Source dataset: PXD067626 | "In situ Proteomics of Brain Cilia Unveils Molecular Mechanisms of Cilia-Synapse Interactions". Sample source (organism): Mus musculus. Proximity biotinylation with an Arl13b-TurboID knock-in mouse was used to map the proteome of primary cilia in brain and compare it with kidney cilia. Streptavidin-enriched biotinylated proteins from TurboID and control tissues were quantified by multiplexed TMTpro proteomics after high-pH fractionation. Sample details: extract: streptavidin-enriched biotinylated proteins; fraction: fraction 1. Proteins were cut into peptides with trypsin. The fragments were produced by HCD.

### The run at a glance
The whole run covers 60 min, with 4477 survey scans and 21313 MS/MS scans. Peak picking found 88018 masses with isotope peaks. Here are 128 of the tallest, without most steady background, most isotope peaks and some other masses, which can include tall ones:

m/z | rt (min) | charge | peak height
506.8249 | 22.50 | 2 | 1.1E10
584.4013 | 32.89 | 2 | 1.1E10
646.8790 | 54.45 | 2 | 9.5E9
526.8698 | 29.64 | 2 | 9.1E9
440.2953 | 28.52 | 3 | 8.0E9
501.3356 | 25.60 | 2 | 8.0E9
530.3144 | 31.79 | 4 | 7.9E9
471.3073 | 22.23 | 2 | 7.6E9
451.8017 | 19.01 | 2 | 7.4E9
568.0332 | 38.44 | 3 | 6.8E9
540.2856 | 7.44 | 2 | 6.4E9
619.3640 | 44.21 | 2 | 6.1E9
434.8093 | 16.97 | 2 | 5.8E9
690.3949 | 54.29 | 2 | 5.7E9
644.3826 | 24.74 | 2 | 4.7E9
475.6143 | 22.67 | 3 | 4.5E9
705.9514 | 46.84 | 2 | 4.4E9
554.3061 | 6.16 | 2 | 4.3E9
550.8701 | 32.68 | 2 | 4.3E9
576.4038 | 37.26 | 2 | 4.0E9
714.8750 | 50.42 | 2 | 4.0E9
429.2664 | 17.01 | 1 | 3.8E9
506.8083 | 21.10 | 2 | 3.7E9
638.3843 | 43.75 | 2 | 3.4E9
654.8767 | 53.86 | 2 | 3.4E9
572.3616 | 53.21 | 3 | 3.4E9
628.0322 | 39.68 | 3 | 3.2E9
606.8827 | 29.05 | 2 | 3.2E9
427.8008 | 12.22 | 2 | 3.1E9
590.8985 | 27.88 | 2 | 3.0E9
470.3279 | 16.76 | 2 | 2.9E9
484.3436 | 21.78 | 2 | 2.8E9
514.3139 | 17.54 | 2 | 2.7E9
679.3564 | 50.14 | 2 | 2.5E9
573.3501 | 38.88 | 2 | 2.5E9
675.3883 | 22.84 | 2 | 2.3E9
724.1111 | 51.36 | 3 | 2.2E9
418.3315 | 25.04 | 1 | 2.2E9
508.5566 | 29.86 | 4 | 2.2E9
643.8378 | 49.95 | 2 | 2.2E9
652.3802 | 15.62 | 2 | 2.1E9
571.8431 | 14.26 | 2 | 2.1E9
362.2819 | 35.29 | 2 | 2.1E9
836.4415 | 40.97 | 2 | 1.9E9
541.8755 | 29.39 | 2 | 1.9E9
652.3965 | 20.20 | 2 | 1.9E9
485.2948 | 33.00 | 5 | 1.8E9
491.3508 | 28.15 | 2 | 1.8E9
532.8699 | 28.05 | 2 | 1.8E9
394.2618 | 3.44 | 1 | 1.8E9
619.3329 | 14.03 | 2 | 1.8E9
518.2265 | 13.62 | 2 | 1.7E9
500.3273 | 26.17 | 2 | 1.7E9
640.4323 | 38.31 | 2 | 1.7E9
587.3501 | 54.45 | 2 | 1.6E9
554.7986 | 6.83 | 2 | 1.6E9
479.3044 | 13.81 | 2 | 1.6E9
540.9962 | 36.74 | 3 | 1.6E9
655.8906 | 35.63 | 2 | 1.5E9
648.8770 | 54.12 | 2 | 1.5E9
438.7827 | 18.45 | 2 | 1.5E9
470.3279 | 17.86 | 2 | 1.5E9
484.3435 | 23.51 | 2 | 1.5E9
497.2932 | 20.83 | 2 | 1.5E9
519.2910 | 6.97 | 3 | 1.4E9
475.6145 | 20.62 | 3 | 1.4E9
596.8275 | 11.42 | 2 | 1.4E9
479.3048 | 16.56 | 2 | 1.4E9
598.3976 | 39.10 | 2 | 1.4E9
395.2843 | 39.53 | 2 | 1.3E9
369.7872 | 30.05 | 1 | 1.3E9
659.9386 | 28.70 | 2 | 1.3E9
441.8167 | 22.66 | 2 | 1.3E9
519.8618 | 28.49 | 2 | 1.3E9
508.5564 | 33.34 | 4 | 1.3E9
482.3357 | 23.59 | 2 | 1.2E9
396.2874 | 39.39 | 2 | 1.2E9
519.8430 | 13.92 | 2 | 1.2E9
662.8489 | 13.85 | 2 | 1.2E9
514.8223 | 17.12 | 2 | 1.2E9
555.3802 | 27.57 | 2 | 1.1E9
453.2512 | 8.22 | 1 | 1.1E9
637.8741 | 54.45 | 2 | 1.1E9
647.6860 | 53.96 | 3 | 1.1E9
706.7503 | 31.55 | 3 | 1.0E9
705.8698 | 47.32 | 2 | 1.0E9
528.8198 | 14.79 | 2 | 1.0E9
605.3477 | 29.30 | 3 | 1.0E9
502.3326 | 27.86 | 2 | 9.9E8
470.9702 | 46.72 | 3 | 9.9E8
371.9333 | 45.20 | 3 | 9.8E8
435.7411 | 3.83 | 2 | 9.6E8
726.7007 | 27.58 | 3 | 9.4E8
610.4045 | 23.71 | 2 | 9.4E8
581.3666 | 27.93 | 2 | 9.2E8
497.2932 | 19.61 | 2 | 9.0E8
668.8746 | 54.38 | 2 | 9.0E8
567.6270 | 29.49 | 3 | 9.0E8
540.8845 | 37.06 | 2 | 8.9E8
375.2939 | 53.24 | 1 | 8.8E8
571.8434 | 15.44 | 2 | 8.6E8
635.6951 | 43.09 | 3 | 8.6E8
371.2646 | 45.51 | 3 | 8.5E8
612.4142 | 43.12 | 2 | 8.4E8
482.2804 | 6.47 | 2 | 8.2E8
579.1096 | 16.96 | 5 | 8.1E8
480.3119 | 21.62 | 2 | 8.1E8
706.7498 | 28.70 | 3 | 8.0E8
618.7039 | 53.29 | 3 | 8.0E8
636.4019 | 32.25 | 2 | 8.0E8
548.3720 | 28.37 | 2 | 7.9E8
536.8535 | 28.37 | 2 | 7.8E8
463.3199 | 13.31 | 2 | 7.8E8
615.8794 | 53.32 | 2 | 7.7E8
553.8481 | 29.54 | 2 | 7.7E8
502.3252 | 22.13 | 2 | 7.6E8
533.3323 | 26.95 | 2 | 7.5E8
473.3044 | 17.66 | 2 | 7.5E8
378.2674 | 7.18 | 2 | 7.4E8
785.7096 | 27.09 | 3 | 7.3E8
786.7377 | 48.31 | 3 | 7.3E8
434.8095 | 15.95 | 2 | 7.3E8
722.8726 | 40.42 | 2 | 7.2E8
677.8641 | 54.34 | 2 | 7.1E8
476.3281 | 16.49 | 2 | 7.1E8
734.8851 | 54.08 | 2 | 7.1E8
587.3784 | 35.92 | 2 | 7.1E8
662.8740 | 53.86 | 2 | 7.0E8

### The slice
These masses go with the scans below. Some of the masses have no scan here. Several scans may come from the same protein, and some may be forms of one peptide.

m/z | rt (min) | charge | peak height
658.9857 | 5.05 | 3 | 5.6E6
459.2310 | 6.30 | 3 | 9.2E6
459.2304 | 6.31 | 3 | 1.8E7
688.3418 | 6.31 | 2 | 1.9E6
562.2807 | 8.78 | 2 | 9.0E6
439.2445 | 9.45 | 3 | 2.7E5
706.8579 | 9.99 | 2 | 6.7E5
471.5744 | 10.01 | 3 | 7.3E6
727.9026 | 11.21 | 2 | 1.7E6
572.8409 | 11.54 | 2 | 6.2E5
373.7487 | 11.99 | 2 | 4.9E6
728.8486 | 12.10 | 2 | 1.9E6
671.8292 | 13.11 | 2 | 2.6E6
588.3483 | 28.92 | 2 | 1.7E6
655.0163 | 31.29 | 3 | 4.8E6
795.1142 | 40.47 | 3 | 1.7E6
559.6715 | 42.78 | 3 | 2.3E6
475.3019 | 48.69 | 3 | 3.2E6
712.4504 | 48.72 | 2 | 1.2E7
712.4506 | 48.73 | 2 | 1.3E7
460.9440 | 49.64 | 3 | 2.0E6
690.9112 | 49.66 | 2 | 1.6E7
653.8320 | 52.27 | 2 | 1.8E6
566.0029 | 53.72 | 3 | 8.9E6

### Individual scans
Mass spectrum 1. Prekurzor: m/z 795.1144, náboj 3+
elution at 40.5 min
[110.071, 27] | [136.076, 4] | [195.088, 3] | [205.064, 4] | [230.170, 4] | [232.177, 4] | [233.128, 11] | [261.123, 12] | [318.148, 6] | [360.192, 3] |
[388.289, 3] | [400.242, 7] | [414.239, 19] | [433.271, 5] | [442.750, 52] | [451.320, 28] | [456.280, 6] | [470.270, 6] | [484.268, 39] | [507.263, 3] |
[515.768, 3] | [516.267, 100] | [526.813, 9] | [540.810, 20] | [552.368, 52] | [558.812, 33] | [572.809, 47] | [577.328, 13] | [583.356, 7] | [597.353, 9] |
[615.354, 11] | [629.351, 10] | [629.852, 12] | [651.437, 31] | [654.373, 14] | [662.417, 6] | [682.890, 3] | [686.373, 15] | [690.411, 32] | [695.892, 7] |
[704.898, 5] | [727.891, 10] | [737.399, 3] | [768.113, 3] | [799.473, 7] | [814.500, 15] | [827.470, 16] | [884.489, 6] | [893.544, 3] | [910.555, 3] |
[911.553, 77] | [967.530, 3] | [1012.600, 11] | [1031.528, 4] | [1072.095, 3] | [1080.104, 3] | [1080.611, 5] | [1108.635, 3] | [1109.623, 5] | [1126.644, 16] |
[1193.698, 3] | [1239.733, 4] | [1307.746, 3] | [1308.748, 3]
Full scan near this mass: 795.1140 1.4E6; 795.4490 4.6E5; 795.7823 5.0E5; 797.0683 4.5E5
Possible sequences: {"(+304.21)-QGSLHGM(+15.99)LINTPYVTK(+304.21)": "confident"}
Source protein: Acetyl-CoA carboxylase 2 (Acacb, E9Q4Z2)
Explained peaks: H immonium at 110.071 | Y immonium at 136.076 | int(HG) at 195.088 | int(GM(+15.99)) at 205.064 | int(PY-CO) at 233.128 | int(PY) at 261.123 | int(GM(+15.99)L) at 318.148 | int(PYV) at 360.192 | b5 2+ at 414.239 | b1 at 433.271 | b6 2+ at 442.750 | y1 at 451.320 | y5 2+ at 456.280 | b7-H2O 2+ at 507.263 | b7 2+ at 516.267 | y2 at 552.368 | b8 2+ at 572.809 | b3 at 577.328 | b9 2+ at 629.351 | b9 2+ 13C at 629.852 | y3 at 651.437 | a4 at 662.417 | b10 2+ at 686.373 | b4 at 690.411 | b11-H2O 2+ at 727.891 | a5 at 799.473 | y4 at 814.500 | b5 at 827.470 | b6 at 884.489 | y5-H2O at 893.544 | y5 at 911.553 | y15-NH3 2+ at 967.530 | y6 at 1012.600 | b7 at 1031.528 | b8-CH4SO at 1080.611 | y7-H2O at 1108.635 | y7-NH3 at 1109.623 | y7 at 1126.644 | b9-CH4SO at 1193.698 | y8 at 1239.733 | b10-CH4SO at 1307.746 | b10-CH4SO 13C at 1308.748

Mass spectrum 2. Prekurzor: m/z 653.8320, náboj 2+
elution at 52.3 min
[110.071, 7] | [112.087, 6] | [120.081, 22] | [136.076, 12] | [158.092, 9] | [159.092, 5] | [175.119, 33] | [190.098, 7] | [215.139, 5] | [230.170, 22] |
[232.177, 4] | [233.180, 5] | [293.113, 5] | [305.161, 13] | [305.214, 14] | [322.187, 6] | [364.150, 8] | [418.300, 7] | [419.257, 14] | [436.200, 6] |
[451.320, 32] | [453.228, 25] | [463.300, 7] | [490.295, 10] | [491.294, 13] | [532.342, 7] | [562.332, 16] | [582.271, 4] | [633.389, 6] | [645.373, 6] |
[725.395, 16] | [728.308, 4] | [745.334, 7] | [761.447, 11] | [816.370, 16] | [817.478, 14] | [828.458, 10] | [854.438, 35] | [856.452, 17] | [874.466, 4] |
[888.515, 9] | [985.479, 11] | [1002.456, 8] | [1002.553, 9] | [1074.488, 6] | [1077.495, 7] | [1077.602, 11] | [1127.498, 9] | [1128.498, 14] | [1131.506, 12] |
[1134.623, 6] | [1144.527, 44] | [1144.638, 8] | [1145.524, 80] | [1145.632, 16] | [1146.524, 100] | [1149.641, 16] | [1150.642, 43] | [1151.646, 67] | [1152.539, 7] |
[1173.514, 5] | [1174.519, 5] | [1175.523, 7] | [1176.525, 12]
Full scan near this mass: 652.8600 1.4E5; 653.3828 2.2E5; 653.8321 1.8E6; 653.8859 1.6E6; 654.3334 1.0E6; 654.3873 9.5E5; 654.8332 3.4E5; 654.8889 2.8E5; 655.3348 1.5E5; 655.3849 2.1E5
Possible sequences: {"(+304.21)-WAYEMFR": "confident"}
Source protein: Acetyl-CoA carboxylase 2 (Acacb, E9Q4Z2)
Explained peaks: R-NH3 immonium at 112.087 | F immonium at 120.081 | Y immonium at 136.076 | y1-NH3 at 158.092 | W immonium at 159.092 | y1 at 175.119 | y2-NH3 at 305.161 | intact tag at 305.214 | y2 at 322.187 | int(AYE) at 364.150 | y3-NH3 at 436.200 | y3 at 453.228 | a1 at 463.300 | b1 at 491.294 | b2 at 562.332 | y4 at 582.271 | b3 at 725.395 | y5-NH3 at 728.308 | y5 at 745.334 | y6 at 816.370 | b4 at 854.438 | b5 at 985.479

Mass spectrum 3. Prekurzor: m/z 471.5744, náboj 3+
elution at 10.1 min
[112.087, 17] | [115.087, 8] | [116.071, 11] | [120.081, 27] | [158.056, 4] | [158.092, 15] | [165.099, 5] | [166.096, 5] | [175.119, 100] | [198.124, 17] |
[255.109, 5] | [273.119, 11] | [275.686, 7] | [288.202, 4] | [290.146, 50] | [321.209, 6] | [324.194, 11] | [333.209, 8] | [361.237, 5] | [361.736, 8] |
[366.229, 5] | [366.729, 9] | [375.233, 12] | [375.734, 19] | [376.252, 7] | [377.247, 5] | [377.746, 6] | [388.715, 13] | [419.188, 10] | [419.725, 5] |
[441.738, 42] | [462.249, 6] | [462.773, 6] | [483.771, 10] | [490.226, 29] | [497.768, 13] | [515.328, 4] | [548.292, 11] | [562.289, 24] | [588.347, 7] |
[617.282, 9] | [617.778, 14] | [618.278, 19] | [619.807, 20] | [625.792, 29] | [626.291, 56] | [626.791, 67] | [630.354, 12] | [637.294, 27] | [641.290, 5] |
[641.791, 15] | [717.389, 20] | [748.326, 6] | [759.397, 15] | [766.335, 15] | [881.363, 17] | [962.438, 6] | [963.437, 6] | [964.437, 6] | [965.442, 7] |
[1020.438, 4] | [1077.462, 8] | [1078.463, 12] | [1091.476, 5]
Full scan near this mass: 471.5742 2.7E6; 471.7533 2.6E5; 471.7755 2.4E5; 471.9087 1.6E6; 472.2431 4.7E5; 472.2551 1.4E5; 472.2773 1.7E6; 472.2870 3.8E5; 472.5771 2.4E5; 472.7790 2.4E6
Possible sequences: {"(+304.21)-ARDEFAEDR": "confident"}
Source protein: Acetyl-CoA carboxylase 2 (Acacb, E9Q4Z2)
Explained peaks: R-NH3 immonium at 112.087 | F immonium at 120.081 | y1-NH3 at 158.092 | y1 at 175.119 | y2-NH3 at 273.119 | y2 at 290.146 | b3 2+ at 324.194 | b1 at 376.252 | b4 2+ at 388.715 | y3 at 419.188 | b5 2+ at 462.249 | y4 at 490.226 | b6 2+ at 497.768 | b2-NH3 at 515.328 | b7 2+ at 562.289 | b8 2+ at 619.807 | b3-NH3 at 630.354 | y5 at 637.294 | y6-H2O at 748.326 | b4-NH3 at 759.397 | y6 at 766.335 | y7 at 881.363 | y8-NH3 at 1020.438

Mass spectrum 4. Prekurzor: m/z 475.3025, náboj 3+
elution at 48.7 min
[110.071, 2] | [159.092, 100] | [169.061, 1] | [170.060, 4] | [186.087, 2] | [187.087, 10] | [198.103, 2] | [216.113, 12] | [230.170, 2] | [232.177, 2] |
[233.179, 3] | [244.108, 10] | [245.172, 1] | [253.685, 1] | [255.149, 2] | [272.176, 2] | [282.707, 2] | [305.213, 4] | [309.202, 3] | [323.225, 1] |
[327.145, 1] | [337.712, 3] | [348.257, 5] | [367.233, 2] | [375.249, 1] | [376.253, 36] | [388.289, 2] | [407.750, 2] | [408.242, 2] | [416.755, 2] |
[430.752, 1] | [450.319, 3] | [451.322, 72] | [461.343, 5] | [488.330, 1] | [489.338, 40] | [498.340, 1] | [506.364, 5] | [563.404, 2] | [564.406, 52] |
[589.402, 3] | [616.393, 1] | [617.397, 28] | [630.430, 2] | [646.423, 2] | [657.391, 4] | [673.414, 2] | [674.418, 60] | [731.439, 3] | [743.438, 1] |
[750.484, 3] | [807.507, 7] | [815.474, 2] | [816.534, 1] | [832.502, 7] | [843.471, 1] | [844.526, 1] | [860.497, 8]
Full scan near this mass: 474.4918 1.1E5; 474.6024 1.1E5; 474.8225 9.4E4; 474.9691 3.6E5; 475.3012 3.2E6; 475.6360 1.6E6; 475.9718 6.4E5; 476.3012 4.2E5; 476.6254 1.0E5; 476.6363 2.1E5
Possible sequences: {"(+304.21)-AIQGWLK(+304.21)": "confident"}
Source protein: Triokinase/FMN cyclase (Tkfc, Q8VC30)
Explained peaks: W immonium at 159.092 | int(QG) at 186.087 | int(GW-CO) at 216.113 | int(GW) at 244.108 | y2 2+ at 282.707 | intact tag at 305.213 | a1 at 348.257 | y3-NH3 2+ at 367.233 | b1 at 376.253 | y1 at 451.322 | a2 at 461.343 | b2 at 489.338 | y2 at 564.406 | a3 at 589.402 | b3 at 617.397 | a4 at 646.423 | b4-NH3 at 657.391 | b4 at 674.418 | y3 at 750.484 | y4 at 807.507 | a5 at 832.502 | b5-NH3 at 843.471 | b5 at 860.497

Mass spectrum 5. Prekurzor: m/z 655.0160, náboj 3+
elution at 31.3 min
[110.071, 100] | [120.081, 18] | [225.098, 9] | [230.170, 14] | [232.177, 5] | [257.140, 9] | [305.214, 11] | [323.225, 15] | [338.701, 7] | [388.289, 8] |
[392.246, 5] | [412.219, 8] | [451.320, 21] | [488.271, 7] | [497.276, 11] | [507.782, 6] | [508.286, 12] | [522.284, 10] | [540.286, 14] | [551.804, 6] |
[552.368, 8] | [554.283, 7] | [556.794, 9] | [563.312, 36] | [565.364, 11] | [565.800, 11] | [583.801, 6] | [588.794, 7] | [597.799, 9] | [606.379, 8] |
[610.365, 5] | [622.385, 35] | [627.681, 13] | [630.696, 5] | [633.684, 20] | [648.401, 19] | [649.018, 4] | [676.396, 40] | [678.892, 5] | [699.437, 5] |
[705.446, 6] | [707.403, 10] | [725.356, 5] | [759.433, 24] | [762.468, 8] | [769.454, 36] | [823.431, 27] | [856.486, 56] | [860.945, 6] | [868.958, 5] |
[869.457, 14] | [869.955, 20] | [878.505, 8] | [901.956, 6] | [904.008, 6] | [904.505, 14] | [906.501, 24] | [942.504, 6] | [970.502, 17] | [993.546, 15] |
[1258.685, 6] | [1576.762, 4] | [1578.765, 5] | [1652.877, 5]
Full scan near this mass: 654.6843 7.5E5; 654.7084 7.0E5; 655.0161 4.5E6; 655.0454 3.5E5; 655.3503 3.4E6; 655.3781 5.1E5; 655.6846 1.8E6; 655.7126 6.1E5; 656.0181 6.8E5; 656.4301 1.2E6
Possible sequences: {"(+304.21)-SGNIM(+15.99)FHSFGNK(+304.21)": "confident"}
Source protein: Acetyl-CoA carboxylase 2 (Acacb, E9Q4Z2)
Explained peaks: H immonium at 110.071 | F immonium at 120.081 | int(HS) at 225.098 | intact tag at 305.214 | b1 at 392.246 | y1 at 451.320 | y6-H2O 2+ at 488.271 | y6 2+ at 497.276 | b7 2+ at 554.283 | b3 at 563.312 | y2 at 565.364 | b8-H2O 2+ at 588.794 | b8 2+ at 597.799 | y3 at 622.385 | precursor-CH4SO 3+ at 633.684 | a4 at 648.401 | precursor-H2O 3+ at 649.018 | b4 at 676.396 | b5-CH4SO at 759.433 | y4 at 769.454 | b5 at 823.431 | y5 at 856.486 | b6-CH4SO at 906.501 | a6 at 942.504 | b6 at 970.502 | y6 at 993.546

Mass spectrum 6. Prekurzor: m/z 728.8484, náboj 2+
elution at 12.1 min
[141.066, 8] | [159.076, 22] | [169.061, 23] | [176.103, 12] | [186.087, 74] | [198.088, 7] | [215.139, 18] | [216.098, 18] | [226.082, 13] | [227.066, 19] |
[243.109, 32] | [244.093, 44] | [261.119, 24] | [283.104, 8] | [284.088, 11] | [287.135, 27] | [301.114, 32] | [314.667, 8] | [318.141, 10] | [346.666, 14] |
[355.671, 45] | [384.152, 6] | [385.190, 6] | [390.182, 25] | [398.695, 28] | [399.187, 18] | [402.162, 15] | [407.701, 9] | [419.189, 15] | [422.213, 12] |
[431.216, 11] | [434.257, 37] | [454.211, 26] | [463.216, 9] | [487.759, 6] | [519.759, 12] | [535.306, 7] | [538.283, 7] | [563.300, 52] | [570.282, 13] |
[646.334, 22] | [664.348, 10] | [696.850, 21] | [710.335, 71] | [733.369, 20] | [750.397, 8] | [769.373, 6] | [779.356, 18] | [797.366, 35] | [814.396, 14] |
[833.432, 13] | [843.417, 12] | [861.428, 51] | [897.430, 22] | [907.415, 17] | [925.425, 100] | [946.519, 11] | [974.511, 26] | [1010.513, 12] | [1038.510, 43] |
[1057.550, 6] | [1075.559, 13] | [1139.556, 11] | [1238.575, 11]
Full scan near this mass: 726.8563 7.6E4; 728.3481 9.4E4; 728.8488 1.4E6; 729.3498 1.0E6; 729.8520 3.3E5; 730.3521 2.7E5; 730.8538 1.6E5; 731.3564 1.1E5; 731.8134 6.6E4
Possible sequences: {"(+304.21)-EEM(+15.99)SQLTGQN": "confident"}
Source protein: Keratin, type I cytoskeletal 9 (KRT9, P35527, Homo sapiens) (or a close relative), a common contaminant
Explained peaks: y2-H2O at 243.109 | y2-NH3 at 244.093 | y2 at 261.119 | int(TGQ) at 287.135 | y3-NH3 at 301.114 | y3 at 318.141 | y4-NH3 at 402.162 | y4 at 419.189 | b1 at 434.257 | a2 at 535.306 | b2 at 563.300 | b3-CH4SO at 646.334 | precursor-CH4SO 2+ at 696.850 | b3 at 710.335 | b4-CH4SO at 733.369 | a4 at 769.373 | b4-H2O at 779.356 | b4 at 797.366 | b5-CH4SO at 861.428 | a5 at 897.430 | b5-H2O at 907.415 | b5 at 925.425 | b6-CH4SO at 974.511 | a6 at 1010.513 | b6 at 1038.510 | b7-CH4SO at 1075.559 | b7 at 1139.556

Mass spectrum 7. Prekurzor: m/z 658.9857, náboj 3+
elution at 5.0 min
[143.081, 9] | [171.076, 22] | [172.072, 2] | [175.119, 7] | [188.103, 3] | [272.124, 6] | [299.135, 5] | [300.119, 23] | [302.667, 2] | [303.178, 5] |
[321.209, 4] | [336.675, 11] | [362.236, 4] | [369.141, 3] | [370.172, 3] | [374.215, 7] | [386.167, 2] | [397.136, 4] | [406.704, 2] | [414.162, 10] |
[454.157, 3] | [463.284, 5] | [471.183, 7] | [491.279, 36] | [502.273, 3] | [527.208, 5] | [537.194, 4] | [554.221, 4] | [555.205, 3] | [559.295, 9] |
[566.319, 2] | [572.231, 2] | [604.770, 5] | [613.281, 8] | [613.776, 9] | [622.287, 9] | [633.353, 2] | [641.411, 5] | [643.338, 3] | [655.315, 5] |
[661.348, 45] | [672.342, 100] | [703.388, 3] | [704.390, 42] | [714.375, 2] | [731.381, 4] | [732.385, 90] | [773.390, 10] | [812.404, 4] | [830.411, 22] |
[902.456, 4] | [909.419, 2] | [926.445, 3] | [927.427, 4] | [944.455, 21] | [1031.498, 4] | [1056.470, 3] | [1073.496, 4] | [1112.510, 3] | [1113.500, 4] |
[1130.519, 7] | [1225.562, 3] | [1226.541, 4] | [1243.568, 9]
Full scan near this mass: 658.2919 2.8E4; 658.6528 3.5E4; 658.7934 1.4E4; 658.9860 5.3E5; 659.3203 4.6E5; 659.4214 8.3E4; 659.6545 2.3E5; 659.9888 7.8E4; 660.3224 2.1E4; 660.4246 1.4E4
Possible sequences: {"(+304.21)-GEP(+15.99)GAP(+15.99)GENGTP(+15.99)GQAGAR": "likely"}
Source protein: Collagen alpha-2(I) chain (Col1a2, Q01149), if the peptide is right
Explained peaks: int(P(+15.99)G-CO) at 143.081 | int(P(+15.99)G) at 171.076 | int(NG) at 172.072 | y1 at 175.119 | int(GTP(+15.99)) at 272.124 | int(P(+15.99)GQ) at 299.135 | int(EP(+15.99)G) at 300.119 | y3 at 303.178 | y7 2+ at 336.675 | b1 at 362.236 | int(P(+15.99)GQA) at 370.172 | y4 at 374.215 | int(NGTP(+15.99)) at 386.167 | y9-H2O 2+ at 406.704 | int(P(+15.99)GEN) at 414.162 | a2 at 463.284 | int(P(+15.99)GENG) at 471.183 | b2 at 491.279 | y5 at 502.273 | y6 at 559.295 | int(P(+15.99)GENGT) at 572.231 | y13-H2O 2+ at 613.281 | y13-NH3 2+ at 613.776 | y13 2+ at 622.287 | a4 at 633.353 | b4-H2O at 643.338 | y7-NH3 at 655.315 | b4 at 661.348 | y7 at 672.342 | a5 at 704.390 | b5-H2O at 714.375 | b5 at 732.385 | y8 at 773.390 | y9-H2O at 812.404 | y9 at 830.411 | b7 at 902.456 | y10-H2O at 926.445 | y10-NH3 at 927.427 | y10 at 944.455 | b8 at 1031.498 | y11-NH3 at 1056.470 | y11 at 1073.496 | y12-H2O at 1112.510 | y12-NH3 at 1113.500 | y12 at 1130.519 | y13-H2O at 1225.562 | y13-NH3 at 1226.541 | y13 at 1243.568

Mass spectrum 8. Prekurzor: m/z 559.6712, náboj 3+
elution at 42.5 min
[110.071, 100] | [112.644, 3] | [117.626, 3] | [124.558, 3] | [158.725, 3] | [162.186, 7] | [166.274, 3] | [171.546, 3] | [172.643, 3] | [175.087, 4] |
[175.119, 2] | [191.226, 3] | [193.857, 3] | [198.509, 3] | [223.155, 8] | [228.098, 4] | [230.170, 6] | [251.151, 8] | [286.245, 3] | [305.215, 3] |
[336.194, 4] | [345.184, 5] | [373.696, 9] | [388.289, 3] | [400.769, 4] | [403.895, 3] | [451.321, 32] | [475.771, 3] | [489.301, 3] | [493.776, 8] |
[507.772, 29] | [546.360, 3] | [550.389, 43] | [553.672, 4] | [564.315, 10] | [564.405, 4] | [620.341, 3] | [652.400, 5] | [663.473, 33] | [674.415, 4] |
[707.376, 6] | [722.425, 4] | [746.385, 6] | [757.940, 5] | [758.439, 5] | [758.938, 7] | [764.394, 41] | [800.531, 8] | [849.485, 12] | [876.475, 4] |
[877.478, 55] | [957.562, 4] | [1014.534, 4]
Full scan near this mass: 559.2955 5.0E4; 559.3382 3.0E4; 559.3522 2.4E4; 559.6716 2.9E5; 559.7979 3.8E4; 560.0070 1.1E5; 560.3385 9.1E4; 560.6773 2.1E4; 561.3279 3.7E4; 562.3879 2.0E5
Possible sequences: {"(+304.21)-PSMSGLHLVK(+304.21)": "confident"}
Source protein: Acetyl-CoA carboxylase 2 (Acacb, E9Q4Z2)
Explained peaks: H immonium at 110.071 | int(LH-CO) at 223.155 | int(LH) at 251.151 | intact tag at 305.215 | y4 2+ at 400.769 | y1 at 451.321 | b2 at 489.301 | b7 2+ at 507.772 | y2 at 550.389 | precursor-H2O 3+ at 553.672 | b8 2+ at 564.315 | b3 at 620.341 | y3 at 663.473 | b4 at 707.376 | b5-H2O at 746.385 | b5 at 764.394 | y4 at 800.531 | a6 at 849.485 | b6 at 877.478 | b7 at 1014.534

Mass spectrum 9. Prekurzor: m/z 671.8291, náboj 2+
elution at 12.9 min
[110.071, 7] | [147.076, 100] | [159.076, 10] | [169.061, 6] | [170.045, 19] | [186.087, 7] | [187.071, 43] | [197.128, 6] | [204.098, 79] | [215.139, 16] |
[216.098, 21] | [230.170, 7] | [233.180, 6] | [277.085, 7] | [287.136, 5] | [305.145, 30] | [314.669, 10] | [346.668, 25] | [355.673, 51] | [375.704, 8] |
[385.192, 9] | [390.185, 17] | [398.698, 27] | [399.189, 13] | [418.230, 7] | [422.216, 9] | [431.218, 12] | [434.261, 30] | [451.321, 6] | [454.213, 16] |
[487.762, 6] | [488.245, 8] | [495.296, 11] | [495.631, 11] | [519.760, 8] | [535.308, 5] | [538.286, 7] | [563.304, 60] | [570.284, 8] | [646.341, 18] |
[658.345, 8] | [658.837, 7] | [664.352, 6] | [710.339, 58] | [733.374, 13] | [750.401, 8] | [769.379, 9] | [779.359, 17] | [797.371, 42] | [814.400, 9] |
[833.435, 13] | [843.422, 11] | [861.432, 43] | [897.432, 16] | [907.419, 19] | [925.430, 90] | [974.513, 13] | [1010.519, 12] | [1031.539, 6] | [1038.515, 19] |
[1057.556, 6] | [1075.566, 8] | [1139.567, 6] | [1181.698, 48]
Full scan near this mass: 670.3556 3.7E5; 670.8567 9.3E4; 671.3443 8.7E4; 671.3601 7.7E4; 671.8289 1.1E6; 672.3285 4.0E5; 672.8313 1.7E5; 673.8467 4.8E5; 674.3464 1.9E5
Compared with scan 6, this peptide measures about 114.04 Da lighter. The peaks in common include scan 6's b1, b2, b3, b4, b5, b6 and b7. Moved by the same mass: scan 6's y2 to 147.076 (y1 here), y3 to 204.098 (y2 here), y4 to 305.145 (y3 here).
Possible sequences: {"(+304.21)-EEM(+15.99)SQLTGQ": "confident"}
Source protein: Keratin, type I cytoskeletal 9 (KRT9, P35527, Homo sapiens) (or a close relative), a common contaminant
Explained peaks: y1 at 147.076 | int(TG) at 159.076 | y2-H2O at 186.087 | y2-NH3 at 187.071 | int(LT-H2O) at 197.128 | y2 at 204.098 | int(LT) at 215.139 | int(SQ) at 216.098 | int(EM(+15.99)) at 277.085 | y3-H2O at 287.136 | y3 at 305.145 | y4 at 418.230 | b1 at 434.261 | a2 at 535.308 | b2 at 563.304 | b3-CH4SO at 646.341 | b3 at 710.339 | b4-CH4SO at 733.374 | a4 at 769.379 | b4-H2O at 779.359 | b4 at 797.371 | b5-CH4SO at 861.432 | a5 at 897.432 | b5-H2O at 907.419 | b5 at 925.430 | b6-CH4SO at 974.513 | a6 at 1010.519 | b6 at 1038.515 | b7-CH4SO at 1075.566 | b7 at 1139.567

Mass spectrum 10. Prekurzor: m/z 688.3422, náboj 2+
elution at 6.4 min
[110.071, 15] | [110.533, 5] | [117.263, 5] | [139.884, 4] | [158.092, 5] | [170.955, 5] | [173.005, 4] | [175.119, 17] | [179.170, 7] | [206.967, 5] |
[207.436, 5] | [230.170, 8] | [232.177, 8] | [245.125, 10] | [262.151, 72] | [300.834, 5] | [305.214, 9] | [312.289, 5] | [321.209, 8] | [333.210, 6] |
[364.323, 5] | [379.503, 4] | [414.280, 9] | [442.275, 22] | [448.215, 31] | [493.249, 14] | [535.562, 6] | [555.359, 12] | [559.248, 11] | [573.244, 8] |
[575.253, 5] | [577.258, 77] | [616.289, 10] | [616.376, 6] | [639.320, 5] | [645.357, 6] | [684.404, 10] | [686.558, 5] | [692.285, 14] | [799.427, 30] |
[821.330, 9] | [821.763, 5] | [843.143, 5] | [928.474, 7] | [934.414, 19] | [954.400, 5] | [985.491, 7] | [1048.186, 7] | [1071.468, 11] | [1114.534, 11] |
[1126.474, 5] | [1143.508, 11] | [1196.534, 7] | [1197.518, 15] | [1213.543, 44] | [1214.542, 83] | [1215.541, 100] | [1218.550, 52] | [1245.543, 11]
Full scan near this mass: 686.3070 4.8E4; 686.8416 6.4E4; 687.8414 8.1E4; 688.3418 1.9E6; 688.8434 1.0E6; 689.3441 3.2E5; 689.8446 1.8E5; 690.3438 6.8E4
Possible sequences: {"(+304.21)-HIEDEGESR": "confident"}
Source protein: Acetyl-CoA carboxylase 2 (Acacb, E9Q4Z2)
Explained peaks: H immonium at 110.071 | y1-NH3 at 158.092 | y1 at 175.119 | y2-NH3 at 245.125 | y2 at 262.151 | intact tag at 305.214 | a1 at 414.280 | b1 at 442.275 | y4 at 448.215 | b6 2+ at 493.249 | b2 at 555.359 | y5-H2O at 559.248 | y5 at 577.258 | b3 at 684.404 | y6 at 692.285 | b4 at 799.427 | y7 at 821.330 | b5 at 928.474 | y8 at 934.414 | b6 at 985.491 | b7 at 1114.534

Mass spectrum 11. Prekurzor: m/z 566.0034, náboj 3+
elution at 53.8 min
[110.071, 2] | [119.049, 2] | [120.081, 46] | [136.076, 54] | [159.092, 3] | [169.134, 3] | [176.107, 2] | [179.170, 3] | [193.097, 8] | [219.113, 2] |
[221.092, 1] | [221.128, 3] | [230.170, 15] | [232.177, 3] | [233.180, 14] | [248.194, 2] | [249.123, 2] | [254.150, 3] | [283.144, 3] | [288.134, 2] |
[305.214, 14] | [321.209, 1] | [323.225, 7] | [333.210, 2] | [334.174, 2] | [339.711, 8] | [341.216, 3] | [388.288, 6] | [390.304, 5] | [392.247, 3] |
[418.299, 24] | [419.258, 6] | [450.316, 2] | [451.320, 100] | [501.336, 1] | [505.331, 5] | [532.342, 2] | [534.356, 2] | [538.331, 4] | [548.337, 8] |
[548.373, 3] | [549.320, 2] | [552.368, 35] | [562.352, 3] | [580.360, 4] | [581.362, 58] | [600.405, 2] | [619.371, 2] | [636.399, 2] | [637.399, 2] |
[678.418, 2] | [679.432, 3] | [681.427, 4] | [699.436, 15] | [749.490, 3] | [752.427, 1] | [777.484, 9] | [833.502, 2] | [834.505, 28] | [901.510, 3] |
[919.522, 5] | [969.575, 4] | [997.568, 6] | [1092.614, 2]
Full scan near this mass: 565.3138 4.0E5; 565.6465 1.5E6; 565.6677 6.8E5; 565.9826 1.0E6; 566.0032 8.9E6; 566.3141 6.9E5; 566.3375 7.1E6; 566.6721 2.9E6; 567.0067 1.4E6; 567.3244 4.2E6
Possible sequences: {"(+304.21)-IYPVGYFTK(+304.21)": "confident"}
Source protein: Corneodesmosin (Cdsn, Q7TPC1), a common contaminant
Explained peaks: F immonium at 120.081 | Y immonium at 136.076 | int(GY-CO) at 193.097 | int(GY) at 221.092 | int(FT-CO) at 221.128 | int(FT) at 249.123 | int(PVG) at 254.150 | intact tag at 305.214 | y3-H2O 2+ at 341.216 | a1 at 390.304 | b1 at 418.299 | y1 at 451.320 | y2-H2O at 534.356 | y7-H2O 2+ at 549.320 | y2 at 552.368 | b2 at 581.362 | b3 at 678.418 | y3-H2O at 681.427 | y3 at 699.436 | a4 at 749.490 | b4 at 777.484 | b5 at 834.505 | y5-H2O at 901.510 | y5 at 919.522 | a6 at 969.575 | b6 at 997.568

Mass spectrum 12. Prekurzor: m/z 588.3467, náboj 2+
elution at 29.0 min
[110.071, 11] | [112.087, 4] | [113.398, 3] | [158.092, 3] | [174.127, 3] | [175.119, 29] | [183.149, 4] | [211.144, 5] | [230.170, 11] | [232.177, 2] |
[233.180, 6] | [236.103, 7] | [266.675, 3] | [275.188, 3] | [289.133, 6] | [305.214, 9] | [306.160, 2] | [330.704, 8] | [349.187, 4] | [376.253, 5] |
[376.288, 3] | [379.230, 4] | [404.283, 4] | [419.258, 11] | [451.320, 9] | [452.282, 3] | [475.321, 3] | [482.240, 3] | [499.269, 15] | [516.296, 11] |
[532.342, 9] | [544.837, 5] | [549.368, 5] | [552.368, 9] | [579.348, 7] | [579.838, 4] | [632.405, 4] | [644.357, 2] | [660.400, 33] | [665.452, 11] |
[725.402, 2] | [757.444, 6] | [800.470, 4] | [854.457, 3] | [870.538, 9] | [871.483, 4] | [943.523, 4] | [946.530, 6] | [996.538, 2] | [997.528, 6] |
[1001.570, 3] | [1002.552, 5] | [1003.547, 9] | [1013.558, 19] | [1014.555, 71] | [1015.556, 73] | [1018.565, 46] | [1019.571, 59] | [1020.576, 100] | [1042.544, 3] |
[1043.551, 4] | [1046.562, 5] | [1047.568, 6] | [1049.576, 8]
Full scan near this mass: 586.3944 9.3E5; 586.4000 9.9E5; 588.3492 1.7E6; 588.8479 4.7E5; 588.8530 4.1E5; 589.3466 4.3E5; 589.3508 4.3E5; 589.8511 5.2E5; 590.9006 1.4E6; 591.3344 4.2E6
Possible sequences: {"(+304.21)-NLQPLMR": "confident"}
Source protein: E3 ubiquitin-protein ligase RBBP6 (Rbbp6, P97868)
Explained peaks: R-NH3 immonium at 112.087 | y1-NH3 at 158.092 | y1 at 175.119 | y2-NH3 at 289.133 | intact tag at 305.214 | y2 at 306.160 | b1 at 419.258 | y4-NH3 at 499.269 | y4 at 516.296 | b2 at 532.342 | precursor-H2O 2+ at 579.348 | precursor-NH3 2+ at 579.838 | a3 at 632.405 | y5 at 644.357 | b3 at 660.400 | b5 at 870.538 | b6 at 1001.570

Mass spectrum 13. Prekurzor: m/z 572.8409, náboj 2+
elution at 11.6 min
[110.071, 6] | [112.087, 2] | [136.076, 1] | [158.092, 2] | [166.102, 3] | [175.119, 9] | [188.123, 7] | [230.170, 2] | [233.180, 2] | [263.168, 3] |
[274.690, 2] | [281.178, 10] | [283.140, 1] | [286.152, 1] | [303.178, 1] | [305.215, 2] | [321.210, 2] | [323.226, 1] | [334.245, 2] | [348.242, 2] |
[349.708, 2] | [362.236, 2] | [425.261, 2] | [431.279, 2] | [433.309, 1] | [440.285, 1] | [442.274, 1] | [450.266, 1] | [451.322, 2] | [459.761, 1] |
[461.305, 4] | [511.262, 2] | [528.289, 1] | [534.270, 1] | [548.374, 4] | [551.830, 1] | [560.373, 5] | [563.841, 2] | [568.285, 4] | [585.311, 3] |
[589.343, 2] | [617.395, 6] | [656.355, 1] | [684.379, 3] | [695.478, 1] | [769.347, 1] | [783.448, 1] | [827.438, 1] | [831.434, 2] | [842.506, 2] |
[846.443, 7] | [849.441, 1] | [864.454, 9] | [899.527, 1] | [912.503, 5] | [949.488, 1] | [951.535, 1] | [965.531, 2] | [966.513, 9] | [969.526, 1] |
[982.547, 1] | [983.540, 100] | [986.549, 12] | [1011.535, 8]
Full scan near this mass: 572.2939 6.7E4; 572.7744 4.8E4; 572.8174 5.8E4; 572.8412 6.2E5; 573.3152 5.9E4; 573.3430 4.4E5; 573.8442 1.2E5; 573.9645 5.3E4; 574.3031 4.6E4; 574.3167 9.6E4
Possible sequences: {"(+304.21)-GVVGPQGAR": "confident"}
Source protein: Collagen alpha-2(I) chain (Col1a2, Q01149)
Explained peaks: R-NH3 immonium at 112.087 | y1-NH3 at 158.092 | y1 at 175.119 | y3-NH3 at 286.152 | y3 at 303.178 | intact tag at 305.215 | a1 at 334.245 | b1 at 362.236 | a2 at 433.309 | b2 at 461.305 | y5-NH3 at 511.262 | y5 at 528.289 | b3 at 560.373 | precursor-H2O 2+ at 563.841 | y6-NH3 at 568.285 | y6 at 585.311 | b4 at 617.395 | y7 at 684.379 | y8 at 783.448 | b6 at 842.506 | b7 at 899.527

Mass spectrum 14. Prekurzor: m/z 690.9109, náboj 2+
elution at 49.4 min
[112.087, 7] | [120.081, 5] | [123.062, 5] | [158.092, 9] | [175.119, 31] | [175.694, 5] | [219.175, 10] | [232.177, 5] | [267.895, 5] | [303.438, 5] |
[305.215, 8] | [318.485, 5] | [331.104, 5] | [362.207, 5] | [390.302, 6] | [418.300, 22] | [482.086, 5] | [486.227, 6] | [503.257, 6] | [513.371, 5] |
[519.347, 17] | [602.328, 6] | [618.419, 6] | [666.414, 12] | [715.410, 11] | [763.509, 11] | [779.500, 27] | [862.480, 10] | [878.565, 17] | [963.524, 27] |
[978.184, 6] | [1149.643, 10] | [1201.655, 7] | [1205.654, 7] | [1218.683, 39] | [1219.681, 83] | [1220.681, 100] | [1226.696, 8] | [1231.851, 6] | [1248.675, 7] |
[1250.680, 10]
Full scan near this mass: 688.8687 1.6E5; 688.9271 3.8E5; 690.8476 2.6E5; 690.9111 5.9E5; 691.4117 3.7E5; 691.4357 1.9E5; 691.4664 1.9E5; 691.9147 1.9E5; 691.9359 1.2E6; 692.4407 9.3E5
Possible sequences: {"(+304.21)-ITFLVAQER": "confident"}
Source protein: Acetyl-CoA carboxylase 2 (Acacb, E9Q4Z2)
Explained peaks: R-NH3 immonium at 112.087 | F immonium at 120.081 | y1-NH3 at 158.092 | y1 at 175.119 | intact tag at 305.215 | int(TFL) at 362.207 | a1 at 390.302 | b1 at 418.300 | y4-NH3 at 486.227 | y4 at 503.257 | b2 at 519.347 | y5 at 602.328 | b3 at 666.414 | y6 at 715.410 | b4 at 779.500 | y7 at 862.480 | b5 at 878.565 | y8 at 963.524

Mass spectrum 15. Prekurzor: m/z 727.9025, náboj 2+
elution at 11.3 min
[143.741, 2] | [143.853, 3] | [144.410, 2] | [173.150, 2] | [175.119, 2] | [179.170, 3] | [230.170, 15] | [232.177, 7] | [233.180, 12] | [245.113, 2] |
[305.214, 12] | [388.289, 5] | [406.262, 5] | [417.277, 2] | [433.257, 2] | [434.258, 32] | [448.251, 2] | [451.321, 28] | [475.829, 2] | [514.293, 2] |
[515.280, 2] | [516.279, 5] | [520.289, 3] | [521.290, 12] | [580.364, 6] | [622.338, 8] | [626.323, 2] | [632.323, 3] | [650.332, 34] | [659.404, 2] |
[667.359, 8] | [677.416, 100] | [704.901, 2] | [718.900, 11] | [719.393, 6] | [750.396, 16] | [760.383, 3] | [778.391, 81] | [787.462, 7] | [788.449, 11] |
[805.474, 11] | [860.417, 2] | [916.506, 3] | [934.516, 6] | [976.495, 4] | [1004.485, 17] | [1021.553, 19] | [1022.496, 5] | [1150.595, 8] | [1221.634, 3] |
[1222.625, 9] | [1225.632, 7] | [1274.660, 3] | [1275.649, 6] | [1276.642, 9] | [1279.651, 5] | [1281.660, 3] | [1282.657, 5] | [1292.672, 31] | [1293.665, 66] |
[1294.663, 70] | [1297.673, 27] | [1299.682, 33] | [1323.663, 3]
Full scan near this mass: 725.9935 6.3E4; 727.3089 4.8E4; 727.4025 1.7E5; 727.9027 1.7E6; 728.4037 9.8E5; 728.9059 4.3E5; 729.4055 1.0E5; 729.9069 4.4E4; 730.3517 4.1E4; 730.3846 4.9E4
Possible sequences: {"(+304.21)-ESEQPEK(+304.21)": "confident"}
Source protein: E3 ubiquitin-protein ligase RBBP6 (Rbbp6, P97868)
Explained peaks: intact tag at 305.214 | a1 at 406.262 | b1 at 434.258 | y1 at 451.321 | b2 at 521.290 | y2 at 580.364 | a3 at 622.338 | b3-H2O at 632.323 | b3 at 650.332 | y3-H2O at 659.404 | y3 at 677.416 | precursor-H2O 2+ at 718.900 | precursor-NH3 2+ at 719.393 | a4 at 750.396 | b4-H2O at 760.383 | b4 at 778.391 | y4-H2O at 787.462 | y4-NH3 at 788.449 | y4 at 805.474 | y5-H2O at 916.506 | y5 at 934.516 | a6 at 976.495 | b6 at 1004.485 | y6 at 1021.553

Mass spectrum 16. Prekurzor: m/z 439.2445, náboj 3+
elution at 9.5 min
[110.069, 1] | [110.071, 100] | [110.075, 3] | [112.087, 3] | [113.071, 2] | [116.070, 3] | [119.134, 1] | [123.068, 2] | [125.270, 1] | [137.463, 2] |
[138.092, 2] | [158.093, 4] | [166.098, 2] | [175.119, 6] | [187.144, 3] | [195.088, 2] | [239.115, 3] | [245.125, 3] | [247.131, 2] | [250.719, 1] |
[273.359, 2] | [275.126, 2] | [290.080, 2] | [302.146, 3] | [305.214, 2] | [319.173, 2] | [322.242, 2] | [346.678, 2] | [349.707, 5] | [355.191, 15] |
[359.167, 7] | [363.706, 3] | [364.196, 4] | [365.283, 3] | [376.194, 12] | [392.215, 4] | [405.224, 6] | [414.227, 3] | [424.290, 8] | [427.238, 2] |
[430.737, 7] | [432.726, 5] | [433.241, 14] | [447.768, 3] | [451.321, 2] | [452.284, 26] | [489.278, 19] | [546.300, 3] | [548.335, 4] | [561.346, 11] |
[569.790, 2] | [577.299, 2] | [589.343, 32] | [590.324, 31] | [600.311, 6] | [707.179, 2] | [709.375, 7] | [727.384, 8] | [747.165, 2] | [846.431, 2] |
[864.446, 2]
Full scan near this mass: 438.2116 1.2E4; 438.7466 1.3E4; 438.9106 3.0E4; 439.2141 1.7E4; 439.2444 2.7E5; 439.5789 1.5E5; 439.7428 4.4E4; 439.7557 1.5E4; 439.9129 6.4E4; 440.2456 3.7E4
Possible sequences: {"(+304.21)-FHHTIGGSR": "confident"}
Source protein: Large ribosomal subunit protein eL15 (Rpl15, Q9CZM2)
Explained peaks: H immonium at 110.071 | R-NH3 immonium at 112.087 | y2-NH3 2+ at 123.068 | y1-NH3 at 158.093 | y1 at 175.119 | int(HT) at 239.115 | y2-NH3 at 245.125 | int(HH-CO) at 247.131 | int(HH) at 275.126 | y3-NH3 at 302.146 | intact tag at 305.214 | y3 at 319.173 | y7-H2O 2+ at 355.191 | y4-NH3 at 359.167 | b3 2+ at 363.706 | y7 2+ at 364.196 | y4 at 376.194 | b4-H2O 2+ at 405.224 | b4 2+ at 414.227 | a1 at 424.290 | y8 2+ at 432.726 | precursor-H2O 3+ at 433.241 | b1 at 452.284 | y5 at 489.278 | a2 at 561.346 | b2 at 589.343 | y6 at 590.324 | y7-H2O at 709.375 | y7 at 727.384 | y8-H2O at 846.431 | y8 at 864.446

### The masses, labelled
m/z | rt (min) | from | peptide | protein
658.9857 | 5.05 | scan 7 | (+304.21)-GEP(+15.99)GAP(+15.99)GENGTP(+15.99)GQAGAR (uncertain) | Col1a2, if the peptide is right
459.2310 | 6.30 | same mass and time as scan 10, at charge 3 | (+304.21)-HIEDEGESR | Acacb
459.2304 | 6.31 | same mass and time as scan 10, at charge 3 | (+304.21)-HIEDEGESR | Acacb
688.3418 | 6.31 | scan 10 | (+304.21)-HIEDEGESR | Acacb
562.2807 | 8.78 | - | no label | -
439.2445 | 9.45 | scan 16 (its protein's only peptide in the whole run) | (+304.21)-FHHTIGGSR | Rpl15 (rests on one peptide)
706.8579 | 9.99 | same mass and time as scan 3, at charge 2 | (+304.21)-ARDEFAEDR | Acacb
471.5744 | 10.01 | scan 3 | (+304.21)-ARDEFAEDR | Acacb
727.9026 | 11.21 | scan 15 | (+304.21)-ESEQPEK(+304.21) | Rbbp6
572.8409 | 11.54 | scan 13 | (+304.21)-GVVGPQGAR | Col1a2
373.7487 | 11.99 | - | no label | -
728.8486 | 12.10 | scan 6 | (+304.21)-EEM(+15.99)SQLTGQN | KRT9 of Homo sapiens (or a close relative), a contaminant
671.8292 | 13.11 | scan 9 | (+304.21)-EEM(+15.99)SQLTGQ | KRT9 of Homo sapiens (or a close relative), a contaminant
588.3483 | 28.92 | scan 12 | (+304.21)-NLQPLMR | Rbbp6
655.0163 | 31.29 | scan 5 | (+304.21)-SGNIM(+15.99)FHSFGNK(+304.21) | Acacb
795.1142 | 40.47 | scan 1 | (+304.21)-QGSLHGM(+15.99)LINTPYVTK(+304.21) | Acacb
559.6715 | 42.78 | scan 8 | (+304.21)-PSMSGLHLVK(+304.21) | Acacb
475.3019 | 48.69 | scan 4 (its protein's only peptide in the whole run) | (+304.21)-AIQGWLK(+304.21) | Tkfc (rests on one peptide)
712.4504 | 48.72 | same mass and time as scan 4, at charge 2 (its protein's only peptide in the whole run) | (+304.21)-AIQGWLK(+304.21) | Tkfc (rests on one peptide)
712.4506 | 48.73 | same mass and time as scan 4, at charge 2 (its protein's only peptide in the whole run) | (+304.21)-AIQGWLK(+304.21) | Tkfc (rests on one peptide)
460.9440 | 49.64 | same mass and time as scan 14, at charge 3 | (+304.21)-ITFLVAQER | Acacb
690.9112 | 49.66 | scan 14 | (+304.21)-ITFLVAQER | Acacb
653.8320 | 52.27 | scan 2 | (+304.21)-WAYEMFR | Acacb
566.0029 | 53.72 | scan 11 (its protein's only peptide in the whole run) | (+304.21)-IYPVGYFTK(+304.21) | Cdsn, a contaminant (rests on one peptide)

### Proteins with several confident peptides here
- Scans 1, 2, 3, 5, 8, 10 and 14: 7 peptides of Acetyl-CoA carboxylase 2 (Acacb, E9Q4Z2). These scans cover residues 209-218, 272-278, 1451-1459, 1469-1477, 1662-1689 and 1872-1880 of its 2448 residues.
- Scans 6 and 9: 2 peptides of Keratin, type I cytoskeletal 9 (KRT9, P35527, Homo sapiens), a common contaminant. These scans cover residues 294-303 of its 623 residues.
- Scans 12 and 15: 2 peptides of E3 ubiquitin-protein ligase RBBP6 (Rbbp6, P97868). These scans cover residues 354-360 and 1367-1373 of its 1790 residues.